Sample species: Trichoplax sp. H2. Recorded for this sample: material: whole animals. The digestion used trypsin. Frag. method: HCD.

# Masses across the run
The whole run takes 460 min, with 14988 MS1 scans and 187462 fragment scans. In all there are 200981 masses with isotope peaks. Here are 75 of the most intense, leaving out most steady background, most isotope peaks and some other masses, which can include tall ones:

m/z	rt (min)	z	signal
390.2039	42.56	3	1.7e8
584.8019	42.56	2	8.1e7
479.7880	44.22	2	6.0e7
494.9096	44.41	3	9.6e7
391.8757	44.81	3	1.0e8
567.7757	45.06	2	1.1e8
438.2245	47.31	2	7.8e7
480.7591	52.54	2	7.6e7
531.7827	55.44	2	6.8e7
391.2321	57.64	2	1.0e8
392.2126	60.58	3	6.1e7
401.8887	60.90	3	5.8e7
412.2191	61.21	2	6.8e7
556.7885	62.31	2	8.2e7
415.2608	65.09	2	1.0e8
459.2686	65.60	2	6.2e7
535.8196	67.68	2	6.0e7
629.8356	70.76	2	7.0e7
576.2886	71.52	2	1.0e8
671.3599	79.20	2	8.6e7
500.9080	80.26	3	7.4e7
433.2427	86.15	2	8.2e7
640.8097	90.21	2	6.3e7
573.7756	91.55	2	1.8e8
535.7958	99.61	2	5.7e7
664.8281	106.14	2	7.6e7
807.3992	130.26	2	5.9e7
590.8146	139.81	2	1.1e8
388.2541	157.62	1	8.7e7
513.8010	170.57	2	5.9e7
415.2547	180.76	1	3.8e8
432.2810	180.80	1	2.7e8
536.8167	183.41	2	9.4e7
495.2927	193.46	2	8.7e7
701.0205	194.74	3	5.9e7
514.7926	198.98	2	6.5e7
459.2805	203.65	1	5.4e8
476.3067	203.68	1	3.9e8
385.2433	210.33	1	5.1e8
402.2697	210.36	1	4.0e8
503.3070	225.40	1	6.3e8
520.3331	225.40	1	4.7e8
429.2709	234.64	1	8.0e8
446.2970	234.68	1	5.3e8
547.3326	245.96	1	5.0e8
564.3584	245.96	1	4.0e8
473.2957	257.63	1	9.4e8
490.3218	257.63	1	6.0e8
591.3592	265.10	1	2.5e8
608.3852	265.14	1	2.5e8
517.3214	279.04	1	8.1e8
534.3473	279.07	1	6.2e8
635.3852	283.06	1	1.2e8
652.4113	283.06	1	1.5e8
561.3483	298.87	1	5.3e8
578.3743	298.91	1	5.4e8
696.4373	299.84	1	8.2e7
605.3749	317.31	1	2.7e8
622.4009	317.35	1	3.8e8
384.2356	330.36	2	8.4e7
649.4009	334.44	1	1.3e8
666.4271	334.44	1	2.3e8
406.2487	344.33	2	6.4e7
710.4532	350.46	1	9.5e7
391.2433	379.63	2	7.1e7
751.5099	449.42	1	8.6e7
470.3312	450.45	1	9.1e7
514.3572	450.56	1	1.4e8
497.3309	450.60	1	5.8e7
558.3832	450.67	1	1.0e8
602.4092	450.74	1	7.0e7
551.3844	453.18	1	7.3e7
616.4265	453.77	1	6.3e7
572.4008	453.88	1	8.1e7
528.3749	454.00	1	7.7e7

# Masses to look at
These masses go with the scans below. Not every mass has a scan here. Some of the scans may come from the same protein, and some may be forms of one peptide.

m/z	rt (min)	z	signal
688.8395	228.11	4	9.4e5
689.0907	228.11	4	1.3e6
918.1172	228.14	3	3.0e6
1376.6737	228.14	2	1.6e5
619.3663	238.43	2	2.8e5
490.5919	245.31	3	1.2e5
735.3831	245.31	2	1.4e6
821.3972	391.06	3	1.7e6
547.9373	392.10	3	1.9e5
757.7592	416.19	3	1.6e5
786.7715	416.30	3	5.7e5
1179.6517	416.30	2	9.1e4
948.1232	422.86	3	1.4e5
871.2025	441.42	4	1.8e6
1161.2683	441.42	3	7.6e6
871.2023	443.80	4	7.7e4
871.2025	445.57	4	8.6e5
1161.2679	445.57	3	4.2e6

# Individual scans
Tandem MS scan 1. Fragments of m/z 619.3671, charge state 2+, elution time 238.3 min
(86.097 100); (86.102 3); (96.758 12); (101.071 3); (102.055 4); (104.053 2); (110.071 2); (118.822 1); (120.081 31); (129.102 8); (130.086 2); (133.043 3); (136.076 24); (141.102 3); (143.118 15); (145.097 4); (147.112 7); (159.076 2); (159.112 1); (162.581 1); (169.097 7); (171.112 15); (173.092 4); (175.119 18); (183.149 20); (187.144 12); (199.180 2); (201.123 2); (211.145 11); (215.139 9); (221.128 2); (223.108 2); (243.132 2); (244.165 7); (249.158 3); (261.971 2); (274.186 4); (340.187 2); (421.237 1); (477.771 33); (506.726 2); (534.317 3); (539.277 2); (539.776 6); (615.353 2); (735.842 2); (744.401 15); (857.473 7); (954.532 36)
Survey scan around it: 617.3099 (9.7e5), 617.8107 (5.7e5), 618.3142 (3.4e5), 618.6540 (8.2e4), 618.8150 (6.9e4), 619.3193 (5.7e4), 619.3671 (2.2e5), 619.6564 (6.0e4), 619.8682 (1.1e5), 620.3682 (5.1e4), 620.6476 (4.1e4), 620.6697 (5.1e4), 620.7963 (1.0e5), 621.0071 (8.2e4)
Proposed peptides:
- GIIPLENLNVR 0.99
Peak assignments:
* 86.10 = immonium L/I
* 102.06 = immonium E
* 143.12 = a2
* 171.11 = b2
* 175.12 = y1
* 183.15 = int IP-28
* 211.15 = int IP
* 215.14 = int LE-28
* 243.13 = int LE
* 274.19 = y2
* 340.19 = int PLE
* 477.77 = y8(2+)
* 534.32 = y9(2+)
* 615.35 = y5
* 744.40 = y6
* 857.47 = y7
* 954.53 = y8

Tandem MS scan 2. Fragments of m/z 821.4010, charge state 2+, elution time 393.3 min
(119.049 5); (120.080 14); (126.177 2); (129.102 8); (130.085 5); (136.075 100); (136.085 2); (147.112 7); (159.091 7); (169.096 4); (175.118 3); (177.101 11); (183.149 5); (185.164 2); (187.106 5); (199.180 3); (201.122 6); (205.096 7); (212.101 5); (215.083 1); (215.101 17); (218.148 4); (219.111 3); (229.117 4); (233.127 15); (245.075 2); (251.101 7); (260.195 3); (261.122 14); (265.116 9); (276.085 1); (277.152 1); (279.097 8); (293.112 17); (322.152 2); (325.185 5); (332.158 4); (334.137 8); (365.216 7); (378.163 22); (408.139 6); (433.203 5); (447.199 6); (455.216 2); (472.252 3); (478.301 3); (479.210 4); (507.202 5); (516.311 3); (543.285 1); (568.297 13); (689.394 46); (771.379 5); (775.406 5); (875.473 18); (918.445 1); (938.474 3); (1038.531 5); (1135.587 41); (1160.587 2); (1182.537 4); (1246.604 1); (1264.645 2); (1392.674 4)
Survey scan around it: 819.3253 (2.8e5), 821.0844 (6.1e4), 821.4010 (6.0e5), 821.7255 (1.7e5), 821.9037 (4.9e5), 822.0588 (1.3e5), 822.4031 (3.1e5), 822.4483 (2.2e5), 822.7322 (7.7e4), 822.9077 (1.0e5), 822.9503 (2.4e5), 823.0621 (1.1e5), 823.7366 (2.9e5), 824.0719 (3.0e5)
Proposed peptides:
- VDYEPYWPNLFAK 0.99
Peak assignments:
* 120.08 = immonium F
* 129.10 = y1-18
* 130.09 = y1-17
* 136.08 = immonium Y
* 147.11 = y1
* 159.09 = immonium W
* 187.11 = a2
* 201.12 = y2-17
* 212.10 = int PN
* 215.10 = b2
* 218.15 = y2
* 219.11 = int FA
* 233.13 = int PY-28
* 251.10 = int DY-28
* 261.12 = int PY
* 265.12 = int YE-28
* 279.10 = int DY
* 293.11 = int YE
* 325.19 = int PNL
* 365.22 = y3
* 378.16 = b3
* 408.14 = int DYE
* 447.20 = int PYW
* 472.25 = int PNLF
* 478.30 = y4
* 479.21 = a4
* 507.20 = b4
* 543.29 = int PNLFA
* 568.30 = y9(2+)
* 689.39 = y6
* 771.38 = int PYWPNL
* 875.47 = y7
* 1038.53 = y8
* 1135.59 = y9

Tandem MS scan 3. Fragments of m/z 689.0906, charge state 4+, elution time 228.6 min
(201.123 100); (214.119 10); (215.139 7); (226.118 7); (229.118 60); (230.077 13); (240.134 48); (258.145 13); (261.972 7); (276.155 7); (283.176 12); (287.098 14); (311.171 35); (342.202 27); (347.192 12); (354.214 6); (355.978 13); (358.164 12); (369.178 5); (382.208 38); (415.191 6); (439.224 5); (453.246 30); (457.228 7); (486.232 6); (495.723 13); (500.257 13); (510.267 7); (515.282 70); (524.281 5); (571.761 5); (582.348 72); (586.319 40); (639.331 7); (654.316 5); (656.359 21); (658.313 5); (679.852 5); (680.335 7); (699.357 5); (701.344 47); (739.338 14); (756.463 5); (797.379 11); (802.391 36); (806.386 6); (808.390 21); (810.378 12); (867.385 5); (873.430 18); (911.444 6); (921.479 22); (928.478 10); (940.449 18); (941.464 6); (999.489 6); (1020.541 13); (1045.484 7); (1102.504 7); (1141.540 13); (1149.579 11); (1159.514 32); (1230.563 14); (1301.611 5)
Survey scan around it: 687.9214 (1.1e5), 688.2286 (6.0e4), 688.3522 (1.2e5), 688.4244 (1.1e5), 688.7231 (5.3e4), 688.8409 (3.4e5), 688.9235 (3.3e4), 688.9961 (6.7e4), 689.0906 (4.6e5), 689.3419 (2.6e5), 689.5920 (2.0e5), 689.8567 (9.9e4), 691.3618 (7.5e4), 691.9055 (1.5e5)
Proposed peptides:
- DLITNVGSGAAAAPAAAAAGGGDATDAPAAEK with an M+1 precursor 0.99
Peak assignments:
* 201.12 = a2
* 214.12 = int NV
* 215.14 = int IT
* 229.12 = b2
* 230.08 = int GGD
* 240.13 = int AAP
* 258.15 = y5(2+)
* 276.16 = y2
* 287.10 = int GGGD
* 311.17 = int AAAP
* 342.20 = b3
* 347.19 = y3
* 369.18 = int PAAE
* 382.21 = int PAAAA
* 453.25 = int PAAAAA
* 515.28 = y5
* 586.32 = y6
* 639.33 = b6-17
* 656.36 = b6
* 701.34 = y7
* 797.38 = y19-18(2+)
* 802.39 = y8
* 806.39 = y19(2+)
* 873.43 = y9
* 911.44 = b10-17
* 928.48 = b10
* 1045.48 = y11
* 1102.50 = y12
* 1159.51 = y13
* 1230.56 = y14
* 1301.61 = y15

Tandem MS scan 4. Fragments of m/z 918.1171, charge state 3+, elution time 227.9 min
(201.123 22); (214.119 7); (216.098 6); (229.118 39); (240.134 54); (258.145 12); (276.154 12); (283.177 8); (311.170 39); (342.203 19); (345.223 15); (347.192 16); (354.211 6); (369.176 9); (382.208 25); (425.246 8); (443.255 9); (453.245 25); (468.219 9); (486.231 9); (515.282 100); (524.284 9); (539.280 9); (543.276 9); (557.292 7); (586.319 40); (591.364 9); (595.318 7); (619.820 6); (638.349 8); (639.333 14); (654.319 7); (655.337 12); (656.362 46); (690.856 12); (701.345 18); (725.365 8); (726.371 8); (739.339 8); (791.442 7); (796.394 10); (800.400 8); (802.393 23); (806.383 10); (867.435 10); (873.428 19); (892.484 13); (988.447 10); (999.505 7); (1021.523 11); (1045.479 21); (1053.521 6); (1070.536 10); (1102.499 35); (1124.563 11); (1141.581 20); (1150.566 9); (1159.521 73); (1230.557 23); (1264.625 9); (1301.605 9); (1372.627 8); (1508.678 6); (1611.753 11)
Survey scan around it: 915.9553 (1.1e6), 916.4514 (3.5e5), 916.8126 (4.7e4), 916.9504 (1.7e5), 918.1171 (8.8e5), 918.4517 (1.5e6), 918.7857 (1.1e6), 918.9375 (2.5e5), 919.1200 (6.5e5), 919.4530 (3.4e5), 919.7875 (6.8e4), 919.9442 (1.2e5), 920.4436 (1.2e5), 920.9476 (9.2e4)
Proposed peptides:
- DLITNVGSGAAAAPAAAAAGGGDATDAPAAEK 0.99
Peak assignments:
* 201.12 = a2
* 214.12 = int NV
* 216.10 = int TN
* 229.12 = b2
* 240.13 = int AAP
* 258.15 = y5(2+)
* 276.15 = y2
* 311.17 = int AAAP
* 342.20 = b3
* 347.19 = y3
* 369.18 = int PAAE
* 382.21 = int PAAAA
* 453.25 = int PAAAAA
* 515.28 = y5
* 539.28 = b5-18
* 557.29 = b5
* 586.32 = y6
* 638.35 = b6-18
* 639.33 = b6-17
* 656.36 = b6
* 701.35 = y7
* 802.39 = y8
* 806.38 = y19(2+)
* 873.43 = y9
* 988.45 = y10
* 999.51 = b11
* 1045.48 = y11
* 1053.52 = b12-17
* 1102.50 = y12
* 1124.56 = b13-17
* 1141.58 = b13
* 1159.52 = y13
* 1230.56 = y14
* 1301.61 = y15
* 1372.63 = y16
* 1611.75 = y19

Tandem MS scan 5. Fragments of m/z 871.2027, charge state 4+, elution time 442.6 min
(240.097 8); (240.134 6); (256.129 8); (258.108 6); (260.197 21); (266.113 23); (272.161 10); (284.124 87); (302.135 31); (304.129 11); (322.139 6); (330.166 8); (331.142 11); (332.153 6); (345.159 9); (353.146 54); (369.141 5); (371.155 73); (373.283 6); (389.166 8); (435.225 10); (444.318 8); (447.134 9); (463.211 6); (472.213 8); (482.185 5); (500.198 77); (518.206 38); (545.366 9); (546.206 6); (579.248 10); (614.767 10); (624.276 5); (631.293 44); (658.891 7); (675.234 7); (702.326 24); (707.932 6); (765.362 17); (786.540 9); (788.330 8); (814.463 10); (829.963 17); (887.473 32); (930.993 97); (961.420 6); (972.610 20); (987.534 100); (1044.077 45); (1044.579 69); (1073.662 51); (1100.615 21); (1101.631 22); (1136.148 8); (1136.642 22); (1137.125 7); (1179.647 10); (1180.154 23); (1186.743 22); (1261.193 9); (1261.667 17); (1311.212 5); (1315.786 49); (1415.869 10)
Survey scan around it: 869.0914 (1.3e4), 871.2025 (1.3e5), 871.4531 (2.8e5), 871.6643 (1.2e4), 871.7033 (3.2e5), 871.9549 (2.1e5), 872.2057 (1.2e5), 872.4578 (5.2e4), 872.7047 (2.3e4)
Proposed peptides:
- [Acetyl]-ASTSELAC[Carbamidomethyl]VYSALILSDDEVEITADKITALLK 0.99
Peak assignments:
* 260.20 = y2
* 272.16 = int SAL
* 284.12 = b3-18
* 302.14 = b3
* 304.13 = int YSA-18
* 322.14 = int YSA
* 330.17 = int SEL
* 331.14 = int AC[Carbamidomethyl]V
* 345.16 = int LAC[Carbamidomethyl]
* 371.16 = b4-18
* 373.28 = y3
* 389.17 = b4
* 435.23 = int YSAL
* 444.32 = y4
* 447.13 = int SDDE
* 500.20 = b5-18
* 518.21 = b5
* 545.37 = y5
* 631.29 = b6
* 702.33 = b7
* 707.93 = y13(2+)
* 786.54 = y7
* 829.96 = y15(2+)
* 887.47 = y16(2+)
* 930.99 = y17(2+)
* 961.42 = b9
* 972.61 = y9
* 987.53 = y18(2+)
* 1044.08 = y19(2+)
* 1044.58 = y19(2+) iso1
* 1073.66 = y10
* 1100.62 = y20(2+)
* 1136.15 = y21(2+)
* 1179.65 = y22(2+)
* 1180.15 = y22(2+) iso1
* 1186.74 = y11
* 1261.19 = y23(2+)
* 1315.79 = y12

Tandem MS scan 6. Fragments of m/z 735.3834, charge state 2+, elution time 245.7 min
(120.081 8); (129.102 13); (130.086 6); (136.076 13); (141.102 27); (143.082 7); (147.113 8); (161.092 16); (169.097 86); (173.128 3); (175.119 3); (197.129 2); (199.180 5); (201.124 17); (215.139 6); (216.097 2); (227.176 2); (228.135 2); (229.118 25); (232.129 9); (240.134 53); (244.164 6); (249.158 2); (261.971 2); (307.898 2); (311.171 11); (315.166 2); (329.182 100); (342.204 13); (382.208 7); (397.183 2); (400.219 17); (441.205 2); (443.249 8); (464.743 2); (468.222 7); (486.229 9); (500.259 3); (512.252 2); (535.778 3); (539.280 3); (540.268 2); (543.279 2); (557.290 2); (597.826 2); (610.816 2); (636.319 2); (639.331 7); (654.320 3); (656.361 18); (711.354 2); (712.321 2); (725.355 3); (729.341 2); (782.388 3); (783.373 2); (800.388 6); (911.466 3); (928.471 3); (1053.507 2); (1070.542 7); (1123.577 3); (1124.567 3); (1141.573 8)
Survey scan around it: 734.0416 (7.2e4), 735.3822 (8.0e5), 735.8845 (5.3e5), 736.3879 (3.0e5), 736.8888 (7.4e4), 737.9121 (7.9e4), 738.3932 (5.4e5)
Relative to scan 4, this peptide measures about 1282.58 Da lighter. The peaks in common include scan 4's b2, b3, b5, b6 and b13. Shifted by that mass: that scan's y19 to 329.18 (y4 here).
Proposed peptides:
- DLITNVGSGAAAAPAAA 0.99
Peak assignments:
* 141.10 = int AP-28
* 143.08 = y2-18
* 161.09 = y2
* 169.10 = int AP
* 197.13 = int IT-18
* 199.18 = int LI-28
* 201.12 = a2
* 215.14 = int IT
* 216.10 = int TN
* 227.18 = int LI
* 229.12 = b2
* 232.13 = y3
* 240.13 = int AAP
* 311.17 = y4-18
* 315.17 = int TNV
* 329.18 = y4
* 342.20 = b3
* 400.22 = y5
* 443.25 = b4
* 539.28 = b5-18
* 540.27 = b5-17
* 557.29 = b5
* 639.33 = b6-17
* 656.36 = b6
* 928.47 = b10
* 1070.54 = b12
* 1123.58 = b13-18
* 1124.57 = b13-17
* 1141.57 = b13

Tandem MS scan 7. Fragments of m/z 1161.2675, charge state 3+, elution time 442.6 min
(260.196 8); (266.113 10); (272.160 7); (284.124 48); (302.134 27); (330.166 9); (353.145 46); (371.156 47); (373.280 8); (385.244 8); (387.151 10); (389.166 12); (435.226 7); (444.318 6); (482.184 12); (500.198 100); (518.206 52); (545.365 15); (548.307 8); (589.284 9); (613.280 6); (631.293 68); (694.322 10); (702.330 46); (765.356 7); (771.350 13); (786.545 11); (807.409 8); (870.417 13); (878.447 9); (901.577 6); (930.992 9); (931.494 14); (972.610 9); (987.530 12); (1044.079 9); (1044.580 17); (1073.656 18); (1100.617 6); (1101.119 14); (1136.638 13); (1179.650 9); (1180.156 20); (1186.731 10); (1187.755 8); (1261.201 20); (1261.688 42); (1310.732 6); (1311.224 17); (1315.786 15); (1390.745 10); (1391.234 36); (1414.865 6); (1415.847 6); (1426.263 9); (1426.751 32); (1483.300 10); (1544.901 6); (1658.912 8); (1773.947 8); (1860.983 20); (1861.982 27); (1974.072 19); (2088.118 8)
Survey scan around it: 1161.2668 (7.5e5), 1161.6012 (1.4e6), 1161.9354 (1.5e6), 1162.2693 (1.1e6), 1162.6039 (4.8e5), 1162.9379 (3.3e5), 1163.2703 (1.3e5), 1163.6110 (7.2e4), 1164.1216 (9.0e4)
The same neutral mass as scan 5, in a different charge state and at about the same time. Shared peaks include scan 5's y11, y12, y17(2+), y18(2+), y19(2+), y20(2+), y22(2+) and y23(2+).
Proposed peptides:
- [Acetyl]-ASTSELAC[Carbamidomethyl]VYSALILSDDEVEITADKITALLK 0.99
Peak assignments:
* 260.20 = y2
* 272.16 = int SAL
* 284.12 = b3-18
* 302.13 = b3
* 330.17 = int SEL
* 371.16 = b4-18
* 373.28 = y3
* 385.24 = int SALI
* 389.17 = b4
* 435.23 = int YSAL
* 444.32 = y4
* 500.20 = b5-18
* 518.21 = b5
* 545.37 = y5
* 613.28 = b6-18
* 631.29 = b6
* 702.33 = b7
* 786.55 = y7
* 901.58 = y8
* 930.99 = y17(2+)
* 931.49 = y17(2+) iso1
* 972.61 = y9
* 987.53 = y18(2+)
* 1044.08 = y19(2+)
* 1044.58 = y19(2+) iso1
* 1073.66 = y10
* 1100.62 = y20(2+)
* 1101.12 = y20(2+) iso1
* 1179.65 = y22(2+)
* 1180.16 = y22(2+) iso1
* 1186.73 = y11
* 1261.20 = y23(2+)
* 1310.73 = y24(2+)
* 1311.22 = y24(2+) iso1
* 1315.79 = y12
* 1390.75 = y25(2+)
* 1414.87 = y13
* 1426.26 = y26(2+)
* 1658.91 = y15
* 1773.95 = y16
* 1860.98 = y17
* 1861.98 = y17 iso1
* 1974.07 = y18

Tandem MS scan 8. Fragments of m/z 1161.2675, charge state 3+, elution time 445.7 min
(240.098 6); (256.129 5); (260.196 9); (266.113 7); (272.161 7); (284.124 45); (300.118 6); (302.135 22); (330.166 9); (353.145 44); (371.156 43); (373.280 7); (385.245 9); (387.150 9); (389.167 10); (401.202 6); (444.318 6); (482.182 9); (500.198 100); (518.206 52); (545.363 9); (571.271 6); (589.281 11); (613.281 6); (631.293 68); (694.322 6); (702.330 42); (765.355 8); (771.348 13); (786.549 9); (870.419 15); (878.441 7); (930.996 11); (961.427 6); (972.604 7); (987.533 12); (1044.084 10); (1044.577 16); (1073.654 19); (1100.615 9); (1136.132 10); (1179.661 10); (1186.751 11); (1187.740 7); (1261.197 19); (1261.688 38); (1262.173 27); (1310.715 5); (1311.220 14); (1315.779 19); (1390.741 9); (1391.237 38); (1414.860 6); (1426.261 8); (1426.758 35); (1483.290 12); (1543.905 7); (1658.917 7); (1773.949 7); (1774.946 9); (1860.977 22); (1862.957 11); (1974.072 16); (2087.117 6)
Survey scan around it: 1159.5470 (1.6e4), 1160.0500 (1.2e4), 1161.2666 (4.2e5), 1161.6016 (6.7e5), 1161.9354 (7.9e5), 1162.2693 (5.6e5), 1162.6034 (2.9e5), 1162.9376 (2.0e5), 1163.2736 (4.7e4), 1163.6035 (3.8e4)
The same precursor as scan 7, but 3 min later. Shared peaks include that scan's y18(2+), y19(2+), y20(2+), y22(2+), y23(2+), y24(2+), y25(2+) and y26(2+).
Proposed peptides:
- [Acetyl]-ASTSELAC[Carbamidomethyl]VYSALILSDDEVEITADKITALLK 0.99
Peak assignments:
* 260.20 = y2
* 272.16 = int SAL
* 284.12 = b3-18
* 302.14 = b3
* 330.17 = int SEL
* 371.16 = b4-18
* 373.28 = y3
* 385.25 = int SALI
* 389.17 = b4
* 401.20 = int SELA
* 444.32 = y4
* 500.20 = b5-18
* 518.21 = b5
* 545.36 = y5
* 613.28 = b6-18
* 631.29 = b6
* 702.33 = b7
* 786.55 = y7
* 931.00 = y17(2+)
* 961.43 = b9
* 972.60 = y9
* 987.53 = y18(2+)
* 1044.08 = y19(2+)
* 1044.58 = y19(2+) iso1
* 1073.65 = y10
* 1100.62 = y20(2+)
* 1136.13 = y21(2+)
* 1179.66 = y22(2+)
* 1186.75 = y11
* 1261.20 = y23(2+)
* 1261.69 = y23(2+) iso1
* 1310.72 = y24(2+)
* 1311.22 = y24(2+) iso1
* 1315.78 = y12
* 1390.74 = y25(2+)
* 1414.86 = y13
* 1426.26 = y26(2+)
* 1543.91 = y14
* 1658.92 = y15
* 1773.95 = y16
* 1774.95 = y16 iso1
* 1860.98 = y17
* 1974.07 = y18
* 2087.12 = y19

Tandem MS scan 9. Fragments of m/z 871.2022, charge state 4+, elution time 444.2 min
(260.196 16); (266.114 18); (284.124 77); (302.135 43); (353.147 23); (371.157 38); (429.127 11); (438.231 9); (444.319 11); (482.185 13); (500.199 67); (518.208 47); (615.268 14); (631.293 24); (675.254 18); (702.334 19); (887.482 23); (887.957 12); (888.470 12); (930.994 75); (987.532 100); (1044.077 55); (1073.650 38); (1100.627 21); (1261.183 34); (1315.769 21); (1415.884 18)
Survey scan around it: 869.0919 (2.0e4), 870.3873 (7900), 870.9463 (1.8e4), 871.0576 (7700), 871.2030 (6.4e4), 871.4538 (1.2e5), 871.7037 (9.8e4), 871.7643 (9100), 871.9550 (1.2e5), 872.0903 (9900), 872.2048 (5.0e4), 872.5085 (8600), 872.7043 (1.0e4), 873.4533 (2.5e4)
The same neutral mass as scan 7, in a different charge state, but 2 min later. Recurring here: that scan's y4, y10, y12, y17(2+), y18(2+), y19(2+), y20(2+) and y23(2+).
Proposed peptides:
- [Acetyl]-ASTSELAC[Carbamidomethyl]VYSALILSDDEVEITADKITALLK 0.90
Peak assignments:
* 260.20 = y2
* 284.12 = b3-18
* 302.14 = b3
* 371.16 = b4-18
* 444.32 = y4
* 500.20 = b5-18
* 518.21 = b5
* 631.29 = b6
* 702.33 = b7
* 887.48 = y16(2+)
* 930.99 = y17(2+)
* 987.53 = y18(2+)
* 1044.08 = y19(2+)
* 1073.65 = y10
* 1100.63 = y20(2+)
* 1261.18 = y23(2+)
* 1315.77 = y12

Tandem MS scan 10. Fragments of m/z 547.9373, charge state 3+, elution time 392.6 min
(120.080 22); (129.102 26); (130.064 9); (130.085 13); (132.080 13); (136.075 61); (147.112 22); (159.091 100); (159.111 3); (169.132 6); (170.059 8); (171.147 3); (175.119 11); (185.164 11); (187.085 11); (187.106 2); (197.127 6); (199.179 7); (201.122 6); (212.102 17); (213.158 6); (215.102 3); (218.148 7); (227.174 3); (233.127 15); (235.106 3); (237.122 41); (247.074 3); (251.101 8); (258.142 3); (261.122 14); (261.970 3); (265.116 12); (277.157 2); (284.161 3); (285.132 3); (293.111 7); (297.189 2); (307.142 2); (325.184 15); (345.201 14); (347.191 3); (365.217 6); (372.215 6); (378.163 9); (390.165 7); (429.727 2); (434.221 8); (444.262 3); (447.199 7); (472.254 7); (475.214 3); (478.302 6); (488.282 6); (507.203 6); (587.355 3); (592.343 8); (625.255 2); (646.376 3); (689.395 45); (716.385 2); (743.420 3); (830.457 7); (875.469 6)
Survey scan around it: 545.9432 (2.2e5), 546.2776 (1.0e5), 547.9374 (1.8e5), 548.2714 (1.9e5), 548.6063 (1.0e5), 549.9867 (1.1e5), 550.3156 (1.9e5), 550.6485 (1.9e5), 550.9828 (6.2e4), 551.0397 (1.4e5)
Same neutral mass as scan 2, in a different charge state. Recurring here: scan 2's b3, b4, y1, y2, y3, y4, y6 and y7.
Proposed peptides:
- VDYEPYWPNLFAK 0.99
Peak assignments:
* 120.08 = immonium F
* 129.10 = y1-18
* 130.09 = y1-17
* 136.08 = immonium Y
* 147.11 = y1
* 159.09 = immonium W
* 187.11 = a2
* 201.12 = y2-17
* 212.10 = int PN
* 215.10 = b2
* 218.15 = y2
* 233.13 = int PY-28
* 261.12 = int PY
* 265.12 = int YE-28
* 293.11 = int YE
* 325.18 = int PNL
* 345.20 = y6(2+)
* 365.22 = y3
* 378.16 = b3
* 390.17 = int YEP
* 429.73 = y7-17(2+)
* 447.20 = int PYW
* 472.25 = int PNLF
* 478.30 = y4
* 507.20 = b4
* 592.34 = y5
* 689.40 = y6
* 875.47 = y7

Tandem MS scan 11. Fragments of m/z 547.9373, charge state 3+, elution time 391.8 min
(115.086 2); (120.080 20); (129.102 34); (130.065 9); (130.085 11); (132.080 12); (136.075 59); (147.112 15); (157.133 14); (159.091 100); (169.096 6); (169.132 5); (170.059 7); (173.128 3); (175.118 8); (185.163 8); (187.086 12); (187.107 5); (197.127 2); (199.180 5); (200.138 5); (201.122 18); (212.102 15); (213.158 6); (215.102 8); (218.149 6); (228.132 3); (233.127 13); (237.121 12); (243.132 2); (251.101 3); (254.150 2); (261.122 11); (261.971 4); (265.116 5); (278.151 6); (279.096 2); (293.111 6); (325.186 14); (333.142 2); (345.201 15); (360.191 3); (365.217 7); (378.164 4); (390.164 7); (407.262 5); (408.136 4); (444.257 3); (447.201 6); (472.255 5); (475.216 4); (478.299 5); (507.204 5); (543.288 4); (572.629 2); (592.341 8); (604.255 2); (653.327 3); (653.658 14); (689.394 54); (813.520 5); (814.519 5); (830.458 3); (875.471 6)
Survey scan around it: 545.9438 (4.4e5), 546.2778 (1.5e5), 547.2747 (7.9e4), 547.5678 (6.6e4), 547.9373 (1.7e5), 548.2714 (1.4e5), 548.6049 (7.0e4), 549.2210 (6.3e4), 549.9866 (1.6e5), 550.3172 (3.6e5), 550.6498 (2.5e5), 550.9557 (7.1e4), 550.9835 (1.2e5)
The same precursor as scan 10. Recurring here: scan 10's y1, y2, y3, y4, y5, y6, y6(2+) and y7.
Proposed peptides:
- VDYEPYWPNLFAK 0.99
Peak assignments:
* 120.08 = immonium F
* 129.10 = y1-18
* 130.09 = y1-17
* 136.08 = immonium Y
* 147.11 = y1
* 159.09 = immonium W
* 187.11 = a2
* 200.14 = y2-18
* 201.12 = y2-17
* 212.10 = int PN
* 215.10 = b2
* 218.15 = y2
* 228.13 = int NL
* 233.13 = int PY-28
* 251.10 = int DY-28
* 261.12 = int PY
* 265.12 = int YE-28
* 279.10 = int DY
* 293.11 = int YE
* 325.19 = int PNL
* 345.20 = y6(2+)
* 365.22 = y3
* 378.16 = b3
* 390.16 = int YEP
* 408.14 = int DYE
* 447.20 = int PYW
* 472.26 = int PNLF
* 478.30 = y4
* 507.20 = b4
* 543.29 = int PNLFA
* 592.34 = y5
* 604.26 = b5
* 689.39 = y6
* 875.47 = y7

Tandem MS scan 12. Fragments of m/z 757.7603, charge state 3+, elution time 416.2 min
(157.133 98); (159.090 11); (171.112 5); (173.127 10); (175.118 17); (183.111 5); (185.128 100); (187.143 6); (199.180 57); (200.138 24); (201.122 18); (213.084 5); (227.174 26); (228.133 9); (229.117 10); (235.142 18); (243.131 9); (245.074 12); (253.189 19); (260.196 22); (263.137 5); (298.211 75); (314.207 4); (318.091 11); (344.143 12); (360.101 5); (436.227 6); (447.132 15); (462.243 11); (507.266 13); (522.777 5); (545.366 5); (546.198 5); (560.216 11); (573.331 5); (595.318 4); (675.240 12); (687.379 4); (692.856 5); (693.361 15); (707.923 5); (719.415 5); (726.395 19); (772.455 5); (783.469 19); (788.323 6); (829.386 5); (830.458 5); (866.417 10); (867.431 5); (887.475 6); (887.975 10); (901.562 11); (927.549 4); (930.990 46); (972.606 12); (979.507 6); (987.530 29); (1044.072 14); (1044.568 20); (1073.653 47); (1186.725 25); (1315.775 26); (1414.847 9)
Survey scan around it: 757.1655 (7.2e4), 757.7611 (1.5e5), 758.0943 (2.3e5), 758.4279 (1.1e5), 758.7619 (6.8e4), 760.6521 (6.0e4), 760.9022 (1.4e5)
Compared with scan 9, this peptide measures about 1210.52 Da lighter. Recurring here: scan 9's y2, y10, y12, y16(2+), y17(2+), y18(2+) and y19(2+).
Proposed peptides:
- ALILSDDEVEITADKITALLK 0.99
Peak assignments:
* 157.13 = a2
* 173.13 = int LS-28
* 183.11 = int LS-18
* 185.13 = b2
* 187.14 = y3(2+)
* 199.18 = int LI-28
* 201.12 = int LS
* 227.17 = int LI
* 229.12 = int EV
* 243.13 = int EI
* 245.07 = int DE
* 260.20 = y2
* 298.21 = b3
* 314.21 = int ILS
* 318.09 = int SDD
* 344.14 = int DEV
* 360.10 = int DDE
* 447.13 = int SDDE
* 545.37 = y5
* 707.92 = y13(2+)
* 772.46 = y14(2+)
* 887.48 = y16(2+)
* 887.98 = y16(2+) iso1
* 901.56 = y8
* 930.99 = y17(2+)
* 972.61 = y9
* 987.53 = y18(2+)
* 1044.07 = y19(2+)
* 1044.57 = y19(2+) iso1
* 1073.65 = y10
* 1186.73 = y11
* 1315.78 = y12
* 1414.85 = y13

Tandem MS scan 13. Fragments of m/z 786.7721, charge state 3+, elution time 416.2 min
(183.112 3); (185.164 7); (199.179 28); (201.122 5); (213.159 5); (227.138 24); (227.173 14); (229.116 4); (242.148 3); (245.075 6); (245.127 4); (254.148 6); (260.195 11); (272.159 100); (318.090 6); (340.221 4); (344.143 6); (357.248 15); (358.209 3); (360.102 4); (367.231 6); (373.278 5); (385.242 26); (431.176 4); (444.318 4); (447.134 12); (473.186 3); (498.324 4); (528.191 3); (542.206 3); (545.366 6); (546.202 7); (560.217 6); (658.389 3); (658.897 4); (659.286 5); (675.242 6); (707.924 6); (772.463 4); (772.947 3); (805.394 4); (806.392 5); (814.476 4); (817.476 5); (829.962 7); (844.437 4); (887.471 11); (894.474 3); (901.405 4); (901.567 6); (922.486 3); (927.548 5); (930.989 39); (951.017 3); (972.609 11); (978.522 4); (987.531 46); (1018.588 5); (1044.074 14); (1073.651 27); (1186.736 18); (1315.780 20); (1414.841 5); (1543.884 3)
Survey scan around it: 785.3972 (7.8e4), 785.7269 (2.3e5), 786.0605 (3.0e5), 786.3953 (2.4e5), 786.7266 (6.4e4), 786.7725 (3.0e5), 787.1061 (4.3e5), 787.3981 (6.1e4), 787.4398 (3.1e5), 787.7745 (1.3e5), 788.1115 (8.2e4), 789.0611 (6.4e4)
Against scan 12, this peptide measures about 87.04 Da heavier. Shared peaks include that scan's y11, y12, y13, y13(2+), y16(2+), y17(2+), y18(2+) and y19(2+). Shifted by that mass: scan 12's b2 to 272.16 (b3 here), b3 to 385.24 (b4 here).
Proposed peptides:
- SALILSDDEVEITADKITALLK 0.98
Peak assignments:
* 183.11 = int LS-18
* 199.18 = int LI-28
* 201.12 = int LS
* 227.17 = int LI
* 229.12 = int EV
* 245.08 = int DE
* 254.15 = b3-18
* 260.20 = y2
* 272.16 = b3
* 318.09 = int SDD
* 344.14 = int DEV
* 357.25 = a4
* 360.10 = int DDE
* 367.23 = b4-18
* 373.28 = y3
* 385.24 = b4
* 431.18 = int LSDD
* 444.32 = y4
* 447.13 = int SDDE
* 473.19 = int DEVE
* 498.32 = b5
* 545.37 = y5
* 658.39 = y12(2+)
* 658.90 = y12(2+) iso1
* 707.92 = y13(2+)
* 829.96 = y15(2+)
* 887.47 = y16(2+)
* 901.57 = y8
* 922.49 = y17-17(2+)
* 930.99 = y17(2+)
* 972.61 = y9
* 978.52 = y18-18(2+)
* 987.53 = y18(2+)
* 1044.07 = y19(2+)
* 1073.65 = y10
* 1186.74 = y11
* 1315.78 = y12
* 1414.84 = y13
* 1543.88 = y14

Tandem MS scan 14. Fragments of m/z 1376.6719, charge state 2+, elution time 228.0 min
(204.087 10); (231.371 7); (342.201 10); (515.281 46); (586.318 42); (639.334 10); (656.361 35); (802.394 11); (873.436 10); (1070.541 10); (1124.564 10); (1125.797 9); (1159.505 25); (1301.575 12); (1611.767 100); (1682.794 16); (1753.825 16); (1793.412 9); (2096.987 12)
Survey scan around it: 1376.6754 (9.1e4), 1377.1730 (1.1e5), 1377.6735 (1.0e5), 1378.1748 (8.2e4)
The same neutral mass as scan 4, at another charge and at about the same time. Shared peaks include that scan's b3, b6, y5, y6, y8, y9, y13 and y19.
Proposed peptides:
- DLITNVGSGAAAAPAAAAAGGGDATDAPAAEK 0.90
Peak assignments:
* 342.20 = b3
* 515.28 = y5
* 586.32 = y6
* 639.33 = b6-17
* 656.36 = b6
* 802.39 = y8
* 873.44 = y9
* 1070.54 = b12
* 1124.56 = b13-17
* 1159.51 = y13
* 1301.58 = y15
* 1611.77 = y19
* 1682.79 = y20
* 1753.83 = y21
* 2096.99 = y26

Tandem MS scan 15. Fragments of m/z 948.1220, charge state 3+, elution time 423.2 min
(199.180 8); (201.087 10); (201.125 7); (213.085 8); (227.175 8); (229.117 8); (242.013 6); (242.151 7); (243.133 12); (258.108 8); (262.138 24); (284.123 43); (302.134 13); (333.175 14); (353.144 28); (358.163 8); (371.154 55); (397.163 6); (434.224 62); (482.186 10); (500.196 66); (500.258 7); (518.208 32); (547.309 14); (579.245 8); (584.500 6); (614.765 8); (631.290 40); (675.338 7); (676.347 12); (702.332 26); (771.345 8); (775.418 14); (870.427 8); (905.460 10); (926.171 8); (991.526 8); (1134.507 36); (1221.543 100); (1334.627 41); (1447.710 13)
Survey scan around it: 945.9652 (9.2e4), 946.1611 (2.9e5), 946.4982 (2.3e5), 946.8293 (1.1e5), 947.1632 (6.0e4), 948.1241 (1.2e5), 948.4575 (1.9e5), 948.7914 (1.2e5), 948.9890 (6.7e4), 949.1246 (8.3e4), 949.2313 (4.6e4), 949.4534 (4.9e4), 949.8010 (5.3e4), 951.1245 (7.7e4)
Relative to scan 9, this peptide measures about 639.44 Da lighter. The peaks in common include scan 9's b3, b5, b6 and b7. Moved by the same mass: scan 9's y10 to 434.22 (y4 here), y12 to 676.35 (y6 here).
Proposed peptides:
- [Acetyl]-ASTSELAC[Carbamidomethyl]VYSALILSDDEVEITADK 0.99
Peak assignments:
* 199.18 = int LI-28
* 201.09 = b2
* 227.18 = int LI
* 229.12 = int EV
* 243.13 = int EL
* 262.14 = y2
* 284.12 = b3-18
* 302.13 = b3
* 333.18 = y3
* 371.15 = b4-18
* 434.22 = y4
* 500.20 = b5-18
* 518.21 = b5
* 547.31 = y5
* 631.29 = b6
* 676.35 = y6
* 702.33 = b7
* 775.42 = y7
* 1134.51 = y10
* 1221.54 = y11
* 1334.63 = y12
* 1447.71 = y13

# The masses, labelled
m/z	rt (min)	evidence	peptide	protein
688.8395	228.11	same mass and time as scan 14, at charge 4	DLITNVGSGAAAAPAAAAAGGGDATDAPAAEK	Large ribosomal subunit protein P1 (B3S1Z8)
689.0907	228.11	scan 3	DLITNVGSGAAAAPAAAAAGGGDATDAPAAEK with an M+1 precursor	Large ribosomal subunit protein P1 (B3S1Z8)
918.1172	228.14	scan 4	DLITNVGSGAAAAPAAAAAGGGDATDAPAAEK	Large ribosomal subunit protein P1 (B3S1Z8)
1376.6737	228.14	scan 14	DLITNVGSGAAAAPAAAAAGGGDATDAPAAEK	Large ribosomal subunit protein P1 (B3S1Z8)
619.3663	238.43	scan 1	GIIPLENLNVR	Uncharacterized protein (B3RPU5)
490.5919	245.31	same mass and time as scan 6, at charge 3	DLITNVGSGAAAAPAAA	Large ribosomal subunit protein P1 (B3S1Z8)
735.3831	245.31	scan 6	DLITNVGSGAAAAPAAA	Large ribosomal subunit protein P1 (B3S1Z8)
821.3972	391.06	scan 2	VDYEPYWPNLFAK	Large ribosomal subunit protein P1 (B3S1Z8)
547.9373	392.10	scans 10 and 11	VDYEPYWPNLFAK	Large ribosomal subunit protein P1 (B3S1Z8)
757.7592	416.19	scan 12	ALILSDDEVEITADKITALLK	Large ribosomal subunit protein P1 (B3S1Z8)
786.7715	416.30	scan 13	SALILSDDEVEITADKITALLK	Large ribosomal subunit protein P1 (B3S1Z8)
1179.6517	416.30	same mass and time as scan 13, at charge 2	SALILSDDEVEITADKITALLK	Large ribosomal subunit protein P1 (B3S1Z8)
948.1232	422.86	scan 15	[Acetyl]-ASTSELAC[Carbamidomethyl]VYSALILSDDEVEITADK	Large ribosomal subunit protein P1 (B3S1Z8)
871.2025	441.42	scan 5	[Acetyl]-ASTSELAC[Carbamidomethyl]VYSALILSDDEVEITADKITALLK	Large ribosomal subunit protein P1 (B3S1Z8)
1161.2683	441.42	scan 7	[Acetyl]-ASTSELAC[Carbamidomethyl]VYSALILSDDEVEITADKITALLK	Large ribosomal subunit protein P1 (B3S1Z8)
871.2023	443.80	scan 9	[Acetyl]-ASTSELAC[Carbamidomethyl]VYSALILSDDEVEITADKITALLK	Large ribosomal subunit protein P1 (B3S1Z8)
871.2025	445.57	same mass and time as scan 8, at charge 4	[Acetyl]-ASTSELAC[Carbamidomethyl]VYSALILSDDEVEITADKITALLK	Large ribosomal subunit protein P1 (B3S1Z8)
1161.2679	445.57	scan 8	[Acetyl]-ASTSELAC[Carbamidomethyl]VYSALILSDDEVEITADKITALLK	Large ribosomal subunit protein P1 (B3S1Z8)

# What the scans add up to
- Scans 2, 3, 4, 5, 6, 7, 8, 9, 10, 11, 12, 13, 14 and 15: 7 peptides of Large ribosomal subunit protein P1 (TRIADDRAFT_63121, B3S1Z8, Trichoplax adhaerens). These scans cover residues 2-33, 37-49 and 58-89 of its 110 residues.